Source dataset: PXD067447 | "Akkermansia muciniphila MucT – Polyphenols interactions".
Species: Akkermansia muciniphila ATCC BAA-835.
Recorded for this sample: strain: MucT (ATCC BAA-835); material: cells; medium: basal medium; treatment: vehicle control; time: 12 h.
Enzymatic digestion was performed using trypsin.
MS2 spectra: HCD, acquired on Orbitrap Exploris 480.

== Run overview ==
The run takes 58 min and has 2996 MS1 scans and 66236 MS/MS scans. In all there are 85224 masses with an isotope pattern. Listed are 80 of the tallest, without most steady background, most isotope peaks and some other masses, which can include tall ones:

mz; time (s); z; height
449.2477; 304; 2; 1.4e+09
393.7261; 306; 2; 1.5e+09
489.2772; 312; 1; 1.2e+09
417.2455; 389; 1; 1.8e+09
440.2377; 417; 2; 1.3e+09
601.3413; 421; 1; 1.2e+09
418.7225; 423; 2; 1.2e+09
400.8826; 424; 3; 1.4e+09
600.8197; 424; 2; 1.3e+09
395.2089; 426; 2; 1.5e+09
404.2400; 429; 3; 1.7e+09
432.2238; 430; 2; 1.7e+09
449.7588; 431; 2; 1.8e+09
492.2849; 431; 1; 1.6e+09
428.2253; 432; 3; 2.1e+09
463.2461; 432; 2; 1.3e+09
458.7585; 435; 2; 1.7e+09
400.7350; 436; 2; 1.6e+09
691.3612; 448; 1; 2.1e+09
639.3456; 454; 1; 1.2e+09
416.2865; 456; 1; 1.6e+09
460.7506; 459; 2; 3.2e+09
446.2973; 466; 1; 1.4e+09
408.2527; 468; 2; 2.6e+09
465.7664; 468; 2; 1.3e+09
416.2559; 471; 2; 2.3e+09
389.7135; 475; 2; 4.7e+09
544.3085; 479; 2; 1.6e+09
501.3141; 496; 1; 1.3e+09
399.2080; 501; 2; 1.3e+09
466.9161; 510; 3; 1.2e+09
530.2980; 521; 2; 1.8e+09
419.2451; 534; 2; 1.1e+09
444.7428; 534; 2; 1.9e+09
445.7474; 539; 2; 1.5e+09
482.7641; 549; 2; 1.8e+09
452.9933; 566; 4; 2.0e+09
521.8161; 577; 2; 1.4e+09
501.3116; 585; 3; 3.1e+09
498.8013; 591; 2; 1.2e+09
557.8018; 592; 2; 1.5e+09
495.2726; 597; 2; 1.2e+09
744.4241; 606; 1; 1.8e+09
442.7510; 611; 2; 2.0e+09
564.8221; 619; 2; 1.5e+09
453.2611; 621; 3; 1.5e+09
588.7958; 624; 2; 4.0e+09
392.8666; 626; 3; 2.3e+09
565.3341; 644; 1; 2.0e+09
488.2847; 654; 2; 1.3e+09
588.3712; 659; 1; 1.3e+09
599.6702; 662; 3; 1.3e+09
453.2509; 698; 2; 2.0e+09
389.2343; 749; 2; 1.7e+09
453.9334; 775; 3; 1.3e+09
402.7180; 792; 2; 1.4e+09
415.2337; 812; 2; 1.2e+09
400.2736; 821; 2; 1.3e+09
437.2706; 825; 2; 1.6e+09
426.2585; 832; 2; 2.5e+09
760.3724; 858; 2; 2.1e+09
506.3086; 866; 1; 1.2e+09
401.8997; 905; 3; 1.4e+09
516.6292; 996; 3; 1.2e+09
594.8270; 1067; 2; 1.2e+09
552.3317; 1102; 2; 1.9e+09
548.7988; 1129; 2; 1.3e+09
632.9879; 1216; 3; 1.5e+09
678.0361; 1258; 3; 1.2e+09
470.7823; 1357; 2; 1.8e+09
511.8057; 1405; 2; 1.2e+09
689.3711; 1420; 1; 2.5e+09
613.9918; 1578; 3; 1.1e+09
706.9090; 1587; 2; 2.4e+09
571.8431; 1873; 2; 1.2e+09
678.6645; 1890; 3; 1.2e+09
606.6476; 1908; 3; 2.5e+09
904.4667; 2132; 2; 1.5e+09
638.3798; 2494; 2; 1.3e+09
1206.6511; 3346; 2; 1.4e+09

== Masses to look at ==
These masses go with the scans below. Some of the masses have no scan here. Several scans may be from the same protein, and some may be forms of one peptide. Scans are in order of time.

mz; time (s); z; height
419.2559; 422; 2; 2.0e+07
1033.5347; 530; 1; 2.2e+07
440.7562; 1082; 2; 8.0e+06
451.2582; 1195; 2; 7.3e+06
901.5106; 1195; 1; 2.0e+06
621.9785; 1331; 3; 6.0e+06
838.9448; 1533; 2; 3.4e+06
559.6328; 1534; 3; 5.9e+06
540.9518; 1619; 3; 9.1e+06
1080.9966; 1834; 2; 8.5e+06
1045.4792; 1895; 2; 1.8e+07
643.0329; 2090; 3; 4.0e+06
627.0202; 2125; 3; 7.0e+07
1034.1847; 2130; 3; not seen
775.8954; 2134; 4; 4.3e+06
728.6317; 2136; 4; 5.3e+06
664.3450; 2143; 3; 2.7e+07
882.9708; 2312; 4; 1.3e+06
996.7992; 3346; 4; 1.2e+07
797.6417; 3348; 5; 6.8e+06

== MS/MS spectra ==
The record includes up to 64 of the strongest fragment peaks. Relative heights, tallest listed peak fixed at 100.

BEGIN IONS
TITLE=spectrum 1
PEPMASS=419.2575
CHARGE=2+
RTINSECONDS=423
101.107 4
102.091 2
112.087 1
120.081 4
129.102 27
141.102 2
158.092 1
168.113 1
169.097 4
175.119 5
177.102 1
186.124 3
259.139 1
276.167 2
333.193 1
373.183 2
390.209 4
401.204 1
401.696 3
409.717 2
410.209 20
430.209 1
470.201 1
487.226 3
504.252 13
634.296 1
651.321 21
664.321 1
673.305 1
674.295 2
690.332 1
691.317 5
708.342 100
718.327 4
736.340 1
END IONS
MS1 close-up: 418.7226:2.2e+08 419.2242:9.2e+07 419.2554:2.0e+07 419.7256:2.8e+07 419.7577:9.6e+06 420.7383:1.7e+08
Ions assigned: 175.12 (y_1 +R); 186.12 (b_2 +KG); 158.09 (y_1-NH3); 168.11 (b_2-H2O); 169.10 (b_2-NH3); 101.11 (a_1); 112.09 (R-NH3 immonium)
Potential peptides:
1. KGGHLAVR	highly likely
Likely co-fragmented peptide: KGFNNTR (2+), giving 276.17 (y_2); 333.19 (b_3); 390.21 (y_3); 504.25 (y_4); 651.32 (y_5); 708.34 (y_6)

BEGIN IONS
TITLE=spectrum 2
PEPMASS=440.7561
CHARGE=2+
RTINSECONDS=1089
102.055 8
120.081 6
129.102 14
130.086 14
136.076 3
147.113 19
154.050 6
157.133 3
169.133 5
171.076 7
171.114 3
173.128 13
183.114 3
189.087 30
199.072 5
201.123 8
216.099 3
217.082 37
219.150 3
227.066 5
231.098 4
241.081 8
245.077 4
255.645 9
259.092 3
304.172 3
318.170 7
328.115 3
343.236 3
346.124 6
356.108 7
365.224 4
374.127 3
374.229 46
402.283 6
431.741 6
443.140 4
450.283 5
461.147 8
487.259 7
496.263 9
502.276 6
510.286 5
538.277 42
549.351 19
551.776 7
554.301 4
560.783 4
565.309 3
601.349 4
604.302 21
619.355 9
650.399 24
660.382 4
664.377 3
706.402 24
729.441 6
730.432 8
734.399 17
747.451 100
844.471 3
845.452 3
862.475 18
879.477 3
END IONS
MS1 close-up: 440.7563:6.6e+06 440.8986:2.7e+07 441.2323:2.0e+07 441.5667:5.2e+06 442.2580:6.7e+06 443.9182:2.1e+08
Ions assigned: 147.11 (y_1 +K); 343.24 (y_3 +PV); 538.28 (b_4); 318.17 (b_5++ +P); 734.40 (b_6 +V); 129.10 (y_1-H2O); 130.09 (y_1-NH3); 510.29 (a_4); 706.40 (a_6); 120.08 (F immonium)
Potential peptides:
1. SRFFPVK	more likely than not
Likely co-fragmented peptide: LSEEDPTFRVK (3+), giving 201.12 (b_2); 402.28 (y_3); 549.35 (y_4); 650.40 (y_5); 747.45 (y_6); 862.48 (y_7)

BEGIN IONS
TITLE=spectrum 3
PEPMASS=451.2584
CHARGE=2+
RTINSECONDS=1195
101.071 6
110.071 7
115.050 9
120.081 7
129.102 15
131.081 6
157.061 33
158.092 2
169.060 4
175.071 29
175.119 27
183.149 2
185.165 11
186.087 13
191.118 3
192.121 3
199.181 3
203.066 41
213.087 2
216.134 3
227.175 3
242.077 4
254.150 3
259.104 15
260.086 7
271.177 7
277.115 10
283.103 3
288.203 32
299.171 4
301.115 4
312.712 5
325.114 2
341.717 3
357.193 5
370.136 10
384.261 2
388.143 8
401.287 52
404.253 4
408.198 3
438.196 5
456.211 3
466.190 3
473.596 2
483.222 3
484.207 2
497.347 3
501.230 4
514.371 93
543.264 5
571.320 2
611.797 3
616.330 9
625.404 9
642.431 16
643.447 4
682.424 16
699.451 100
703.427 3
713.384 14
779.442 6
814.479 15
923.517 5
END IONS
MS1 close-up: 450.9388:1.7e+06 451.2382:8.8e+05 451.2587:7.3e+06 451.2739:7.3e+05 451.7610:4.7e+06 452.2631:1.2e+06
Ions assigned: 175.12 (y_1 +R); 288.20 (y_2 +L); 401.29 (y_3 +I); 514.37 (y_4 +L); 642.43 (y_5 +Q); 699.45 (y_6 +G); 814.48 (y_7 +D); 203.07 (b_2 +SD); 260.09 (b_3 +G); 388.14 (b_4 +Q); 501.23 (b_5 +L); 158.09 (y_1-NH3); 271.18 (y_2-NH3); 384.26 (y_3-NH3); 497.35 (y_4-NH3); 625.40 (y_5-NH3); 682.42 (y_6-NH3); 341.72 (y_6-NH3++); 242.08 (b_3-H2O); 370.14 (b_4-H2O); 483.22 (b_5-H2O); 484.21 (b_5-NH3); 175.07 (a_2); 186.09 (int. GQ); 199.18 (int. LI-CO); 227.18 (int. LI); 299.17 (int. GQL); 301.12 (int. DGQ); 101.07 (Q immonium)
Potential peptides:
1. SDGQLILR	almost certain

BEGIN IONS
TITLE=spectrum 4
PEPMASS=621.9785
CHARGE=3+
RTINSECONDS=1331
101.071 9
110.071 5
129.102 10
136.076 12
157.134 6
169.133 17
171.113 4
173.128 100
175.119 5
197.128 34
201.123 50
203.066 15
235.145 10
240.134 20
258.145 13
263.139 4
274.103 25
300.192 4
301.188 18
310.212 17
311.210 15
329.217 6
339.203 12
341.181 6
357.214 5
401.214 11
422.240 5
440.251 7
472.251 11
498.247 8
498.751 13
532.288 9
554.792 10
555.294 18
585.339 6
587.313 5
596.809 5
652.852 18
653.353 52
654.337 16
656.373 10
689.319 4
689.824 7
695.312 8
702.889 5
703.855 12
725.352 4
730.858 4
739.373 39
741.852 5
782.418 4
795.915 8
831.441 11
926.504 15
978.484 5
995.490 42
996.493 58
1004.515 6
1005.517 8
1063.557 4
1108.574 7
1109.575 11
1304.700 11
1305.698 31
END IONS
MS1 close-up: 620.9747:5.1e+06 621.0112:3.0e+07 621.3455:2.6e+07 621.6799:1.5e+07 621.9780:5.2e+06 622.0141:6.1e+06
Ions assigned: 175.12 (y_1 +R); 401.21 (y_3 +PE); 472.25 (y_4 +A); 585.34 (y_5 +L); 656.37 (y_6 +A); 926.50 (y_9 +GNV); 1063.56 (y_10 +H); 532.29 (y_10++); 596.81 (y_11++ +E); 703.86 (y_13++ +VD); 739.37 (y_14++ +A); 795.92 (y_15++ +I); 831.44 (y_16++ +A); 203.07 (b_2 +SD); 274.10 (b_3 +A); 730.86 (y_14-NH3++); 110.07 (H immonium)
Potential peptides:
1. SDAIAVDEHGNVALAPER	almost certain
Likely co-fragmented peptide: TVVGTVPVLPSSHGTQPGK (3+), giving 201.12 (b_2); 300.19 (b_3); 301.19 (y_3); 357.21 (b_4); 587.31 (y_6); 995.49 (y_10); 1108.57 (y_11); 1304.70 (y_13)

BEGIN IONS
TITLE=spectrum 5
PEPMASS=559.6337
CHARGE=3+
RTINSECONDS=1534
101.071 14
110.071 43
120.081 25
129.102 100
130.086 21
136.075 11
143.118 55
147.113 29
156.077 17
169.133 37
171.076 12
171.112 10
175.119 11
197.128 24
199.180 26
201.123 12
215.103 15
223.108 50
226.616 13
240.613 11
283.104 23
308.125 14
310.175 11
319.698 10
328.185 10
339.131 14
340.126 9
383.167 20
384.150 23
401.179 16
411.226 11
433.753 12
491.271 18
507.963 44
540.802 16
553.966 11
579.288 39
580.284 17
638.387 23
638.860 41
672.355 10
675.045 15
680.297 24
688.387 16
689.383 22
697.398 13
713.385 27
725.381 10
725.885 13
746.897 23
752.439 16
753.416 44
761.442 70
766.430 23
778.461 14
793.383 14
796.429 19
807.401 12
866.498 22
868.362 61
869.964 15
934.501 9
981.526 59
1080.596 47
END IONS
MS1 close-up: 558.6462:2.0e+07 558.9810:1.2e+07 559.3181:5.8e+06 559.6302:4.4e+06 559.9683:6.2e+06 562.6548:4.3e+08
Ions assigned: 147.11 (y_1 +K); 310.18 (y_2 +Y); 638.39 (y_5 +SKL); 319.70 (y_5++); 753.42 (y_6 +D); 866.50 (y_7 +L); 433.75 (y_7++); 981.53 (y_8 +D); 491.27 (y_8++); 1080.60 (y_9 +V); 540.80 (y_9++); 638.86 (y_11++ +PV); 689.38 (y_12++ +T); 401.18 (b_4); 129.10 (y_1-H2O); 130.09 (y_1-NH3); 283.10 (b_3-NH3); 383.17 (b_4-H2O); 384.15 (b_4-NH3); 579.29 (b_6-H2O); 793.38 (b_8-H2O); 101.07 (a_1); 328.19 (int. VDL); 411.23 (int. PVVD); 136.08 (Y immonium)
Potential peptides:
1. QGNTPVVDLDSKLYK	almost certain

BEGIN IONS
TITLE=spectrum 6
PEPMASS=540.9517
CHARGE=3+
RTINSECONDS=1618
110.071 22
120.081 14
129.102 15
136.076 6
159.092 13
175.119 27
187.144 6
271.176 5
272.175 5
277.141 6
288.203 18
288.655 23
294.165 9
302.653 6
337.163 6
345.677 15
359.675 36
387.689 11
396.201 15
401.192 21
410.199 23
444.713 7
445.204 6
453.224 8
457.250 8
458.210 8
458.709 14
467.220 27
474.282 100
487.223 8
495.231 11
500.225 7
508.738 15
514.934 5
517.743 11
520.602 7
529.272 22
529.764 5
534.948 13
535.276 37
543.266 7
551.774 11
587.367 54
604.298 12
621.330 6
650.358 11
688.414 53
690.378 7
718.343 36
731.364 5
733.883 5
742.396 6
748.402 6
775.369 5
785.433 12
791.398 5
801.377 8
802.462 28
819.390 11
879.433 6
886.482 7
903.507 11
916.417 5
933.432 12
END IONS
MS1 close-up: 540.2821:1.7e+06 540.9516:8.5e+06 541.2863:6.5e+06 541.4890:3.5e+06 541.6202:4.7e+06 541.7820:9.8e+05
Ions assigned: 175.12 (y_1 +R); 288.20 (y_2 +I); 474.28 (y_3 +W); 587.37 (y_4 +L); 688.41 (y_5 +T); 802.46 (y_6 +N); 903.51 (y_7 +T); 742.40 (y_11++); 294.17 (b_2 +HR); 604.30 (b_4 +YF); 302.65 (b_4++); 718.34 (b_5 +N); 359.68 (b_5++); 819.39 (b_6 +T); 410.20 (b_6++); 933.43 (b_7 +N); 467.22 (b_7++); 517.74 (b_8++ +T); 271.18 (y_2-NH3); 785.43 (y_6-NH3); 886.48 (y_7-NH3); 733.88 (y_11-NH3++); 277.14 (b_2-NH3); 801.38 (b_6-H2O); 401.19 (b_6-H2O++); 458.21 (b_7-H2O++); 458.71 (b_7-NH3++); 508.74 (b_8-H2O++); 791.40 (a_6); 534.95 (parent-H2O+++); 535.28 (parent-NH3+++); 110.07 (H immonium); 120.08 (F immonium); 136.08 (Y immonium); 159.09 (W immonium)
Potential peptides:
1. HRYFNTNTLWIR	almost certain

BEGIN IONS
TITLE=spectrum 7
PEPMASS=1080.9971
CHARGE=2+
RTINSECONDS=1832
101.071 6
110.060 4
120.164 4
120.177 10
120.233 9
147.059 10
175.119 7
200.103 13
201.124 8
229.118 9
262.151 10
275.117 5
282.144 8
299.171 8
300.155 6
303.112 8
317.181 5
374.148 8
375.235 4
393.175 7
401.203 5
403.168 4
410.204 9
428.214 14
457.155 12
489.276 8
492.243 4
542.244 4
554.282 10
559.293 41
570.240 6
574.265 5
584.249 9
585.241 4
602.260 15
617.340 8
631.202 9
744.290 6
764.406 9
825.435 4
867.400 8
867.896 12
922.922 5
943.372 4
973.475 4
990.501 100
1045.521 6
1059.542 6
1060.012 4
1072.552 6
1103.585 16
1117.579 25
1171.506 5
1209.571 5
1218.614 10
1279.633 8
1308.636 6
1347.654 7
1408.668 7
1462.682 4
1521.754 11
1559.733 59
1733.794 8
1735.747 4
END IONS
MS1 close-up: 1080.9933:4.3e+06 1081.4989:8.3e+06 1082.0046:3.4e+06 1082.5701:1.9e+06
Ions assigned: 175.12 (y_1 +R); 262.15 (y_2 +S); 375.24 (y_3 +I); 489.28 (y_4 +N); 617.34 (y_5 +Q); 764.41 (y_6 +F); 990.50 (y_8 +PE); 1103.59 (y_9 +I); 1218.61 (y_10 +D); 1347.65 (y_11 +E); 1462.68 (y_12 +D); 1559.73 (y_13 +P); 1733.79 (y_14 +C(pam)); 867.40 (y_14++); 229.12 (b_2 +EV); 300.16 (b_3 +A); 428.21 (b_4 +Q); 602.26 (b_5 +C(pam)); 973.48 (y_8-NH3); 282.14 (b_3-H2O); 410.20 (b_4-H2O); 584.25 (b_5-H2O); 201.12 (a_2); 574.27 (a_5); 200.10 (int. AQ); 275.12 (int. QC(pam)-CO); 299.17 (int. VAQ); 303.11 (int. QC(pam)); 374.15 (int. AQC(pam)); 457.16 (int. PDED); 570.24 (int. PDEDI); 101.07 (Q immonium); 867.90 (y_14++ isotope)
Potential peptides:
1. EVAQC(pam)PDEDIPEFQNISR	highly likely

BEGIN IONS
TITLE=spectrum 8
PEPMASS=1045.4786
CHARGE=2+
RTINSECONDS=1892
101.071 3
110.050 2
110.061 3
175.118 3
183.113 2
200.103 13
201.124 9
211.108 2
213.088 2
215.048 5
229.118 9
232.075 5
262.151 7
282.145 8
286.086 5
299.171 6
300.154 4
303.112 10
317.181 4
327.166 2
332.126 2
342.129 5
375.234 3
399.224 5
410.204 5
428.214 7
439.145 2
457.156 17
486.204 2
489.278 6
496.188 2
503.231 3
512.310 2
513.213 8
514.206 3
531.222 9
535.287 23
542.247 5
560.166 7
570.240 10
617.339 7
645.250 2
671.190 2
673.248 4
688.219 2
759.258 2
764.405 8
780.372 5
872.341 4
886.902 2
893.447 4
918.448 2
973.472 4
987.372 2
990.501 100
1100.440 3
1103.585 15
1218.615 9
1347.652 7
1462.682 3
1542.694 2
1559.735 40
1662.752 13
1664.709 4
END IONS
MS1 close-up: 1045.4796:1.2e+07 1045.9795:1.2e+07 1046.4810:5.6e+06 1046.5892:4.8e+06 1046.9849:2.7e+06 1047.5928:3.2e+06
Against scan 7, this peptide measures about 71.04 Da lighter. Shared peaks include that scan's y_5, y_6, y_8, y_9, y_10, y_11, y_12 and y_13. Shifted by that mass: scan 7's b_5 to 531.22, y_14 to 1662.75.
Ions assigned: 175.12 (y_1 +R); 262.15 (y_2 +S); 375.23 (y_3 +I); 489.28 (y_4 +N); 617.34 (y_5 +Q); 764.41 (y_6 +F); 893.45 (y_7 +E); 990.50 (y_8 +P); 1103.59 (y_9 +I); 1218.62 (y_10 +D); 1347.65 (y_11 +E); 1462.68 (y_12 +D); 1559.74 (y_13 +P); 780.37 (y_13++); 1662.75 (y_14 +C); 229.12 (b_2 +EV); 300.15 (b_3 +A); 428.21 (b_4 +Q); 531.22 (b_5 +C); 872.34 (b_8 +PDE); 987.37 (b_9 +D); 973.47 (y_8-NH3); 1542.69 (y_13-NH3); 886.90 (y_15-H2O++); 211.11 (b_2-H2O); 282.15 (b_3-H2O); 410.20 (b_4-H2O); 513.21 (b_5-H2O); 201.12 (a_2); 503.23 (a_5); 200.10 (int. AQ); 213.09 (int. PD); 232.08 (int. QC); 299.17 (int. VAQ); 303.11 (int. AQC); 342.13 (int. PDE); 457.16 (int. PDED); 570.24 (int. PDEDI); 101.07 (Q immonium)
Potential peptides:
1. EVAQCPDEDIPEFQNISR	almost certain

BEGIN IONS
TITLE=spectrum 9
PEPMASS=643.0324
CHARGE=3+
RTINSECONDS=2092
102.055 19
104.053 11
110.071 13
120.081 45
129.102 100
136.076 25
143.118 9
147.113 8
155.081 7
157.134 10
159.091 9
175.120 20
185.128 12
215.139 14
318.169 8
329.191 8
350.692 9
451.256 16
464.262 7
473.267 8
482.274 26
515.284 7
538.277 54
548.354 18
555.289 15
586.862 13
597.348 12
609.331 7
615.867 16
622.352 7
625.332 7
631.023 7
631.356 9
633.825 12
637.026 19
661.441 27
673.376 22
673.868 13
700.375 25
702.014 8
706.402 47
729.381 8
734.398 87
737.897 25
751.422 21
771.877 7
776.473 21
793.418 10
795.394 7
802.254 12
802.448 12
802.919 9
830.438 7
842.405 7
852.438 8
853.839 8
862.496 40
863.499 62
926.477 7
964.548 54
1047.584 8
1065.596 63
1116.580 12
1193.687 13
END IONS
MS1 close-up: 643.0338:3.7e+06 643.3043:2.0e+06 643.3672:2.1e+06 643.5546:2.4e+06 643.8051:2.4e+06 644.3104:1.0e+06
Ions assigned: 175.12 (y_1 +R); 548.35 (y_4 +FLL); 661.44 (y_5 +L); 776.47 (y_6 +D); 863.50 (y_7 +S); 964.55 (y_8 +T); 1065.60 (y_9 +T); 1193.69 (y_10 +K); 597.35 (y_10++); 538.28 (b_4); 318.17 (b_5++ +P); 734.40 (b_6 +V); 862.50 (b_7 +K); 482.27 (b_8++ +T); 633.83 (b_11++ +TSD); 1047.58 (y_9-H2O); 473.27 (b_8-H2O++); 706.40 (a_6); 637.03 (parent-H2O+++); 120.08 (F immonium)
Potential peptides:
1. SRFFPVKTTSDLFLLR	almost certain

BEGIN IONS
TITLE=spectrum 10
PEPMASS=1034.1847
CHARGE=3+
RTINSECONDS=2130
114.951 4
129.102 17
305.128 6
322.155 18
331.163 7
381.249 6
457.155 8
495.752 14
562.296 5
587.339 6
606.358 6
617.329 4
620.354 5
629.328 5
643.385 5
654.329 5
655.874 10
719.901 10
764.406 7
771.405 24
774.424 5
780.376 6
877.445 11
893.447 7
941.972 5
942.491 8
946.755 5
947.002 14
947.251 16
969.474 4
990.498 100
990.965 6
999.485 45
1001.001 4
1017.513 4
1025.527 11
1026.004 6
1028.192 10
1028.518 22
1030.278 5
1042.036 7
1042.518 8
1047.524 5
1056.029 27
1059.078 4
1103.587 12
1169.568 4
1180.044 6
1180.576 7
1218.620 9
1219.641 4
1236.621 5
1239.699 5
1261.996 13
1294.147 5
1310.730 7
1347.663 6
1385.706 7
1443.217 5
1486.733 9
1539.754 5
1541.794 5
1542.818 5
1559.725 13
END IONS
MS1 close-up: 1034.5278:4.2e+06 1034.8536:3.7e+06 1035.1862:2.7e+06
Relative to scan 8, the neutral mass is about 1010.59 Da heavier. The peaks in common include that scan's y_6, y_7, y_8, y_9, y_10, y_11, y_13 and y_13++. Moved by the same mass: that scan's b_2 to 1239.70 (b_11 here), b_3 to 1310.73 (b_12 here), b_5 to 1541.79 (b_14 here).
Ions assigned: 617.33 (y_5); 764.41 (y_6 +F); 893.45 (y_7 +E); 990.50 (y_8 +P); 495.75 (y_8++); 1103.59 (y_9 +I); 1218.62 (y_10 +D); 1347.66 (y_11 +E); 1559.73 (y_13 +PD); 780.38 (y_13++); 1236.62 (y_21++); 1385.71 (y_24++ +GQL); 1443.22 (y_25++ +D); 1486.73 (y_26++ +S); 331.16 (b_3 +KSD); 629.33 (b_6 +GQL); 1239.70 (b_11); 620.35 (b_11++); 1310.73 (b_12 +A); 655.87 (b_12++); 719.90 (b_13++ +Q); 1541.79 (b_14 +C); 771.41 (b_14++); 877.45 (b_16++ +PD); 941.97 (b_17++ +E); 999.49 (b_18++ +D); 1056.03 (b_19++ +I); 990.97 (b_18-NH3++); 1047.52 (b_19-NH3++); 1028.19 (parent-H2O+++); 1028.52 (parent-NH3+++); 457.16 (int. PDED)
Potential peptides:
1. KSDGQLILREVAQCPDEDIPEFQNISR	almost certain

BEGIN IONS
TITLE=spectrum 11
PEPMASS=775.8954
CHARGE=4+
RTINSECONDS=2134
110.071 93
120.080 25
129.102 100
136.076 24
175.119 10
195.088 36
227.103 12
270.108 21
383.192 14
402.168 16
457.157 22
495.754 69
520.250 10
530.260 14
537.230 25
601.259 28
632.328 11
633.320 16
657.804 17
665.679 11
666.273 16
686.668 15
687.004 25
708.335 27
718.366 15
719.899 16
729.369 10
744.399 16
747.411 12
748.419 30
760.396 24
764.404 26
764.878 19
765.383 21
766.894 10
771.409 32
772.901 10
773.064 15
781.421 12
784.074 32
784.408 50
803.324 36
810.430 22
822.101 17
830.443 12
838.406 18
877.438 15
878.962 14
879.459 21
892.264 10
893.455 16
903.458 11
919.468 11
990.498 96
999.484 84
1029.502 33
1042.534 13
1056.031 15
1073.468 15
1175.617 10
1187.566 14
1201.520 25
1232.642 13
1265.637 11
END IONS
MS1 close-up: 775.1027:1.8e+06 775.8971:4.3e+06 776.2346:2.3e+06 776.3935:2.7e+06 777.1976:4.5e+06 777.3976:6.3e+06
The same neutral mass as scan 10, at another charge and at about the same time. The peaks in common include that scan's b_13++, b_14++, b_18++, b_19++, y_6, y_7, y_8 and y_8++.
Ions assigned: 175.12 (y_1 +R); 764.40 (y_6); 893.46 (y_7 +E); 990.50 (y_8 +P); 495.75 (y_8++); 719.90 (b_13++); 771.41 (b_14++ +C); 999.48 (b_18++); 1056.03 (b_19++ +I); 457.16 (int. PDED); 120.08 (F immonium)
Potential peptides:
1. KSDGQLILREVAQCPDEDIPEFQNISR	highly likely

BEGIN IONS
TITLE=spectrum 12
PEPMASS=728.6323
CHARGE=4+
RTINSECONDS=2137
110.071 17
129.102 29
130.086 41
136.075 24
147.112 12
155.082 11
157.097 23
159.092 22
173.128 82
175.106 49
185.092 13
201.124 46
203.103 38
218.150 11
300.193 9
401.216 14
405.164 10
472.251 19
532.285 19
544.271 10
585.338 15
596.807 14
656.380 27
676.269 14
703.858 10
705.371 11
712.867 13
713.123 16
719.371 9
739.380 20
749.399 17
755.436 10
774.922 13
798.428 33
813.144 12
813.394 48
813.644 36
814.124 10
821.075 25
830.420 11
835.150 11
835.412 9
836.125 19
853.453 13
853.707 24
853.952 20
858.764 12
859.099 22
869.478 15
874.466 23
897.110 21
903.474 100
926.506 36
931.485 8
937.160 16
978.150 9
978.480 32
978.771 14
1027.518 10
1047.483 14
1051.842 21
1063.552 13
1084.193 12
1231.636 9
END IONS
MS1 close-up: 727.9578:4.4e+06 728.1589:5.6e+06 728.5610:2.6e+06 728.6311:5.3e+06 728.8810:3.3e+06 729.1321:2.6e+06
Ions assigned: 401.22 (y_3 +PER); 472.25 (y_4 +A); 585.34 (y_5 +L); 656.38 (y_6 +A); 755.44 (y_7 +V); 869.48 (y_8 +N); 926.51 (y_9 +G); 1063.55 (y_10 +H); 532.29 (y_10++); 596.81 (y_11++ +E); 703.86 (y_13++ +VD); 739.38 (y_14++ +A); 749.40 (y_21+++); 798.43 (y_22+++ +F); 836.13 (y_23+++ +L); 874.47 (y_24+++ +D); 903.47 (y_25+++ +S); 937.16 (y_26+++ +T); 203.10 (b_2 +TT); 405.16 (b_4 +SD); 719.37 (b_20+++); 185.09 (b_2-H2O); 1231.64 (b_11-H2O); 175.11 (a_2); 110.07 (H immonium)
Potential peptides:
1. TTSDLFLLRSDAIAVDEHGNVALAPER via the M+1 peak	almost certain

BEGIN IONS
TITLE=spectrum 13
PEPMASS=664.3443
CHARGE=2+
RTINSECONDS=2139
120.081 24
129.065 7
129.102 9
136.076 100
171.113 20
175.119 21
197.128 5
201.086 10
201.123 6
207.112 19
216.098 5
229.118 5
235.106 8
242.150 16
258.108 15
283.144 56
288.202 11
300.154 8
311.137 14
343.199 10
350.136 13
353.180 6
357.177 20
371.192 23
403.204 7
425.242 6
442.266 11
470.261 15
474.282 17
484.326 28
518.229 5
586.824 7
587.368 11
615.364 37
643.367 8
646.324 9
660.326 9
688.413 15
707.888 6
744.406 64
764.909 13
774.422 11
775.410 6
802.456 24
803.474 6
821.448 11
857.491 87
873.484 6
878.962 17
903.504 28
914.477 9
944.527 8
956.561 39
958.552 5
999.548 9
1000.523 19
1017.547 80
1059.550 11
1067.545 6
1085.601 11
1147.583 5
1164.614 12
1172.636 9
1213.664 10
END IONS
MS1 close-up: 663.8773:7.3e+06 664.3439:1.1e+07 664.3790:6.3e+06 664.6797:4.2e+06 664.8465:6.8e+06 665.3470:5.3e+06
Compared with scan 6, this peptide measures about 293.16 Da lighter. Shared peaks include that scan's y_1, y_2, y_3, y_4, y_5, y_6 and y_7. Shifted by that mass: scan 6's b_4 to 311.14 (b_2 here).
Ions assigned: 175.12 (y_1 +R); 288.20 (y_2 +I); 474.28 (y_3 +W); 587.37 (y_4 +L); 688.41 (y_5 +T); 802.46 (y_6 +N); 903.50 (y_7 +T); 1017.55 (y_8 +N); 1164.61 (y_9 +F); 311.14 (b_2 +YF); 1000.52 (y_8-NH3); 1147.58 (y_9-NH3); 283.14 (a_2); 120.08 (F immonium); 136.08 (Y immonium)
Potential peptides:
1. YFNTNTLWIR	almost certain
Likely co-fragmented peptide: LGAEVLEMPVIR (2+), giving 171.11 (b_2); 242.15 (b_3); 371.19 (b_4); 470.26 (b_5); 484.33 (y_4); 615.36 (y_5); 744.41 (y_6); 857.49 (y_7); 956.56 (y_8); 1085.60 (y_9); 1213.66 (y_11)

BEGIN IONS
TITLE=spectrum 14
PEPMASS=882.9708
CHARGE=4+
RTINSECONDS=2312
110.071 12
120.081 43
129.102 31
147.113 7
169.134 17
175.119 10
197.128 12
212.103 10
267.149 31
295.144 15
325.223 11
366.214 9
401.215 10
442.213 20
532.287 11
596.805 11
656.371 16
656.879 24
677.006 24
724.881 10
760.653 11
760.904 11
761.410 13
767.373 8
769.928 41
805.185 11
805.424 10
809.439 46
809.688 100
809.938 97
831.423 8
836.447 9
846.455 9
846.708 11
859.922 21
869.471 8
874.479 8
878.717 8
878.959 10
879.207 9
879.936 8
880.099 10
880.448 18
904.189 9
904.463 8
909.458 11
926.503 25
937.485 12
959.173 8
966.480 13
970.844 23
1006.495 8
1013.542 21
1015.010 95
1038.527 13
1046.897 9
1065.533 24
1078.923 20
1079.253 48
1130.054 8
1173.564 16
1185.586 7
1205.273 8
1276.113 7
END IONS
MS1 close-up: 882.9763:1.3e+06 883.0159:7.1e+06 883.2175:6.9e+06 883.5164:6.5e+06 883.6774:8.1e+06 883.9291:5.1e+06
Compared with scan 4, the neutral mass is about 1664.94 Da heavier. Recurring here: that scan's y_1, y_3, y_6, y_9, y_10++, y_11++ and y_16++.
Ions assigned: 175.12 (y_1 +R); 401.22 (y_3 +PE); 656.37 (y_6 +ALA); 869.47 (y_8 +NV); 926.50 (y_9 +G); 532.29 (y_10++ +H); 596.81 (y_11++ +E); 831.42 (y_16++); 970.84 (y_27+++); 1013.54 (y_28+++ +K); 1078.92 (y_30+++ +PV); 809.44 (y_30++++); 295.14 (b_2 +FF); 879.94 (y_17-H2O++); 880.45 (y_17-NH3++); 1006.50 (b_9-NH3); 267.15 (a_2); 878.72 (parent-NH3++++); 325.22 (int. PVK); 110.07 (H immonium); 120.08 (F immonium); 809.69 (y_30++++ isotope); 809.94 (y_30++++ 2nd isotope); 1079.25 (y_30+++ isotope)
Potential peptides:
1. FFPVKTTSDLFLLRSDAIAVDEHGNVALAPER	highly likely

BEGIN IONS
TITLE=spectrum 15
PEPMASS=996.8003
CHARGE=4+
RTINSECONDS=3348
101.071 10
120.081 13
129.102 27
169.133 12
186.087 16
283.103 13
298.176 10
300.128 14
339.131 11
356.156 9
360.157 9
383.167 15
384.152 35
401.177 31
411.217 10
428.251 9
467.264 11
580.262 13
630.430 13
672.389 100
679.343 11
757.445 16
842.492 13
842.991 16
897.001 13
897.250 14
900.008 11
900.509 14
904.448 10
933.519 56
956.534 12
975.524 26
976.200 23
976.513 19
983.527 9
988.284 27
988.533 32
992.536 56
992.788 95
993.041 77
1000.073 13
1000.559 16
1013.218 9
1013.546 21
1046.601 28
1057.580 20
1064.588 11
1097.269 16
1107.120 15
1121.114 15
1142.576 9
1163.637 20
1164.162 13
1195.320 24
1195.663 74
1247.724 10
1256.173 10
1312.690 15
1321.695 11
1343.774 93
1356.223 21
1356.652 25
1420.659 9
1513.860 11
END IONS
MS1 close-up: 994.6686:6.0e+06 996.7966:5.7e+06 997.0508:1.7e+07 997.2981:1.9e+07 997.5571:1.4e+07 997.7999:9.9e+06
Ions assigned: 630.43 (y_5); 933.52 (y_8 +GMD); 467.26 (y_8++); 1046.60 (y_9 +I); 1343.77 (y_12 +PSL); 672.39 (y_12++); 1513.86 (y_14 +GL); 757.45 (y_14++); 842.49 (y_16++ +GL); 900.01 (y_17++ +D); 956.53 (y_18++ +L); 1000.07 (y_19++ +S); 1057.58 (y_20++ +D); 1107.12 (y_21++ +V); 1163.64 (y_22++ +L); 1195.32 (y_33+++); 186.09 (b_2 +QG); 300.13 (b_3 +N); 401.18 (b_4 +T); 283.10 (b_3-NH3); 383.17 (b_4-H2O); 384.15 (b_4-NH3); 580.26 (b_6-NH3); 679.34 (b_7-NH3); 1142.58 (b_21-NH3++); 1256.17 (b_24-NH3++); 1312.69 (b_25-NH3++); 101.07 (a_1); 992.54 (parent-NH3++++); 298.18 (int. TPV); 842.99 (y_16++ isotope); 900.51 (y_17++ isotope); 992.79 (parent-NH3++++ isotope); 993.04 (parent-NH3++++ 2nd isotope); 1195.66 (y_33+++ isotope)
Potential peptides:
1. QGNTPVVDLDSKLYKLVDSLDGLGLPSLIGMDKLTLR	highly likely

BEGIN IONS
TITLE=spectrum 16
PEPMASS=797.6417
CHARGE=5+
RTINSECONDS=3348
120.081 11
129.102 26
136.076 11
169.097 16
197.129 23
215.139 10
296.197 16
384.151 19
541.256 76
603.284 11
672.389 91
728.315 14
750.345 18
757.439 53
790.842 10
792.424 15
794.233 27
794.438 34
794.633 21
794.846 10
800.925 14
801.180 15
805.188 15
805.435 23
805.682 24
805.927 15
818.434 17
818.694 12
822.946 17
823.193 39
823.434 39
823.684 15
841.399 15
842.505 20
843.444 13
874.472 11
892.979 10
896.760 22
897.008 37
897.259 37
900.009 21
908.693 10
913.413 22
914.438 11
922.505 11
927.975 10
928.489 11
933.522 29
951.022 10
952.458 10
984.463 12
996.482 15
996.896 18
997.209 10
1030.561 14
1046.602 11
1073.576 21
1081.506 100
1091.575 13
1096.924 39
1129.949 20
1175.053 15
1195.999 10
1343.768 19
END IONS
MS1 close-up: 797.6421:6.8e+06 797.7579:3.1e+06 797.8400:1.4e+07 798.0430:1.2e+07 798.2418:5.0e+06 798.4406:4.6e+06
Same neutral mass as scan 15, at another charge and at about the same time. The peaks in common include that scan's y_8, y_9, y_12, y_12++, y_14++, y_16++ and y_17++.
Ions assigned: 933.52 (y_8); 1046.60 (y_9 +I); 1343.77 (y_12 +PSL); 672.39 (y_12++); 757.44 (y_14++ +GL); 842.51 (y_16++ +GL); 900.01 (y_17++ +D); 1129.95 (y_31+++); 843.44 (b_24+++); 384.15 (b_4-NH3); 794.23 (parent-NH3^5); 296.20 (int. PVV); 136.08 (Y immonium); 794.44 (parent-NH3^5 isotope); 794.63 (parent-NH3^5 2nd isotope)
Potential peptides:
1. QGNTPVVDLDSKLYKLVDSLDGLGLPSLIGMDKLTLR	highly likely

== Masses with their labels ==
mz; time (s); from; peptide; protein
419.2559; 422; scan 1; KGGHLAVR; UTP--glucose-1-phosphate uridylyltransferase (B2UMK3)
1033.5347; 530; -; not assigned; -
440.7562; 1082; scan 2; SRFFPVK (uncertain); UTP--glucose-1-phosphate uridylyltransferase (B2UMK3), if the peptide is right
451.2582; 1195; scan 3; SDGQLILR; UTP--glucose-1-phosphate uridylyltransferase (B2UMK3)
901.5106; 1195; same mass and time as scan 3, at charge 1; SDGQLILR; UTP--glucose-1-phosphate uridylyltransferase (B2UMK3)
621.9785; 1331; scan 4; SDAIAVDEHGNVALAPER; UTP--glucose-1-phosphate uridylyltransferase (B2UMK3)
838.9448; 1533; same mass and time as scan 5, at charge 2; QGNTPVVDLDSKLYK; UTP--glucose-1-phosphate uridylyltransferase (B2UMK3)
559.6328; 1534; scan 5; QGNTPVVDLDSKLYK; UTP--glucose-1-phosphate uridylyltransferase (B2UMK3)
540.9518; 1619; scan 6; HRYFNTNTLWIR; UTP--glucose-1-phosphate uridylyltransferase (B2UMK3)
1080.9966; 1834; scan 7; EVAQC(pam)PDEDIPEFQNISR; UTP--glucose-1-phosphate uridylyltransferase (B2UMK3)
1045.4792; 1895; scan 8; EVAQCPDEDIPEFQNISR; UTP--glucose-1-phosphate uridylyltransferase (B2UMK3)
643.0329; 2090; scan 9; SRFFPVKTTSDLFLLR; UTP--glucose-1-phosphate uridylyltransferase (B2UMK3)
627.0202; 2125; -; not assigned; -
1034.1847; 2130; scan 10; KSDGQLILREVAQCPDEDIPEFQNISR; UTP--glucose-1-phosphate uridylyltransferase (B2UMK3)
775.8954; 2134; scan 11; KSDGQLILREVAQCPDEDIPEFQNISR; UTP--glucose-1-phosphate uridylyltransferase (B2UMK3)
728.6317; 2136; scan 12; TTSDLFLLRSDAIAVDEHGNVALAPER via the M+1 peak; UTP--glucose-1-phosphate uridylyltransferase (B2UMK3)
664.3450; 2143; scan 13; YFNTNTLWIR; UTP--glucose-1-phosphate uridylyltransferase (B2UMK3)
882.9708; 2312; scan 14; FFPVKTTSDLFLLRSDAIAVDEHGNVALAPER; UTP--glucose-1-phosphate uridylyltransferase (B2UMK3)
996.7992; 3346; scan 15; QGNTPVVDLDSKLYKLVDSLDGLGLPSLIGMDKLTLR; UTP--glucose-1-phosphate uridylyltransferase (B2UMK3)
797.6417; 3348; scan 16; QGNTPVVDLDSKLYKLVDSLDGLGLPSLIGMDKLTLR; UTP--glucose-1-phosphate uridylyltransferase (B2UMK3)

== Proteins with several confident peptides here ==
- Scans 1, 3, 4, 5, 6, 7, 8, 9, 10, 11, 12, 13, 14, 15 and 16: 12 peptides of UTP--glucose-1-phosphate uridylyltransferase (Amuc_1741, B2UMK3). These scans cover residues 249-295 and 356-426 of its 461 residues. Scan 2 may belong here too.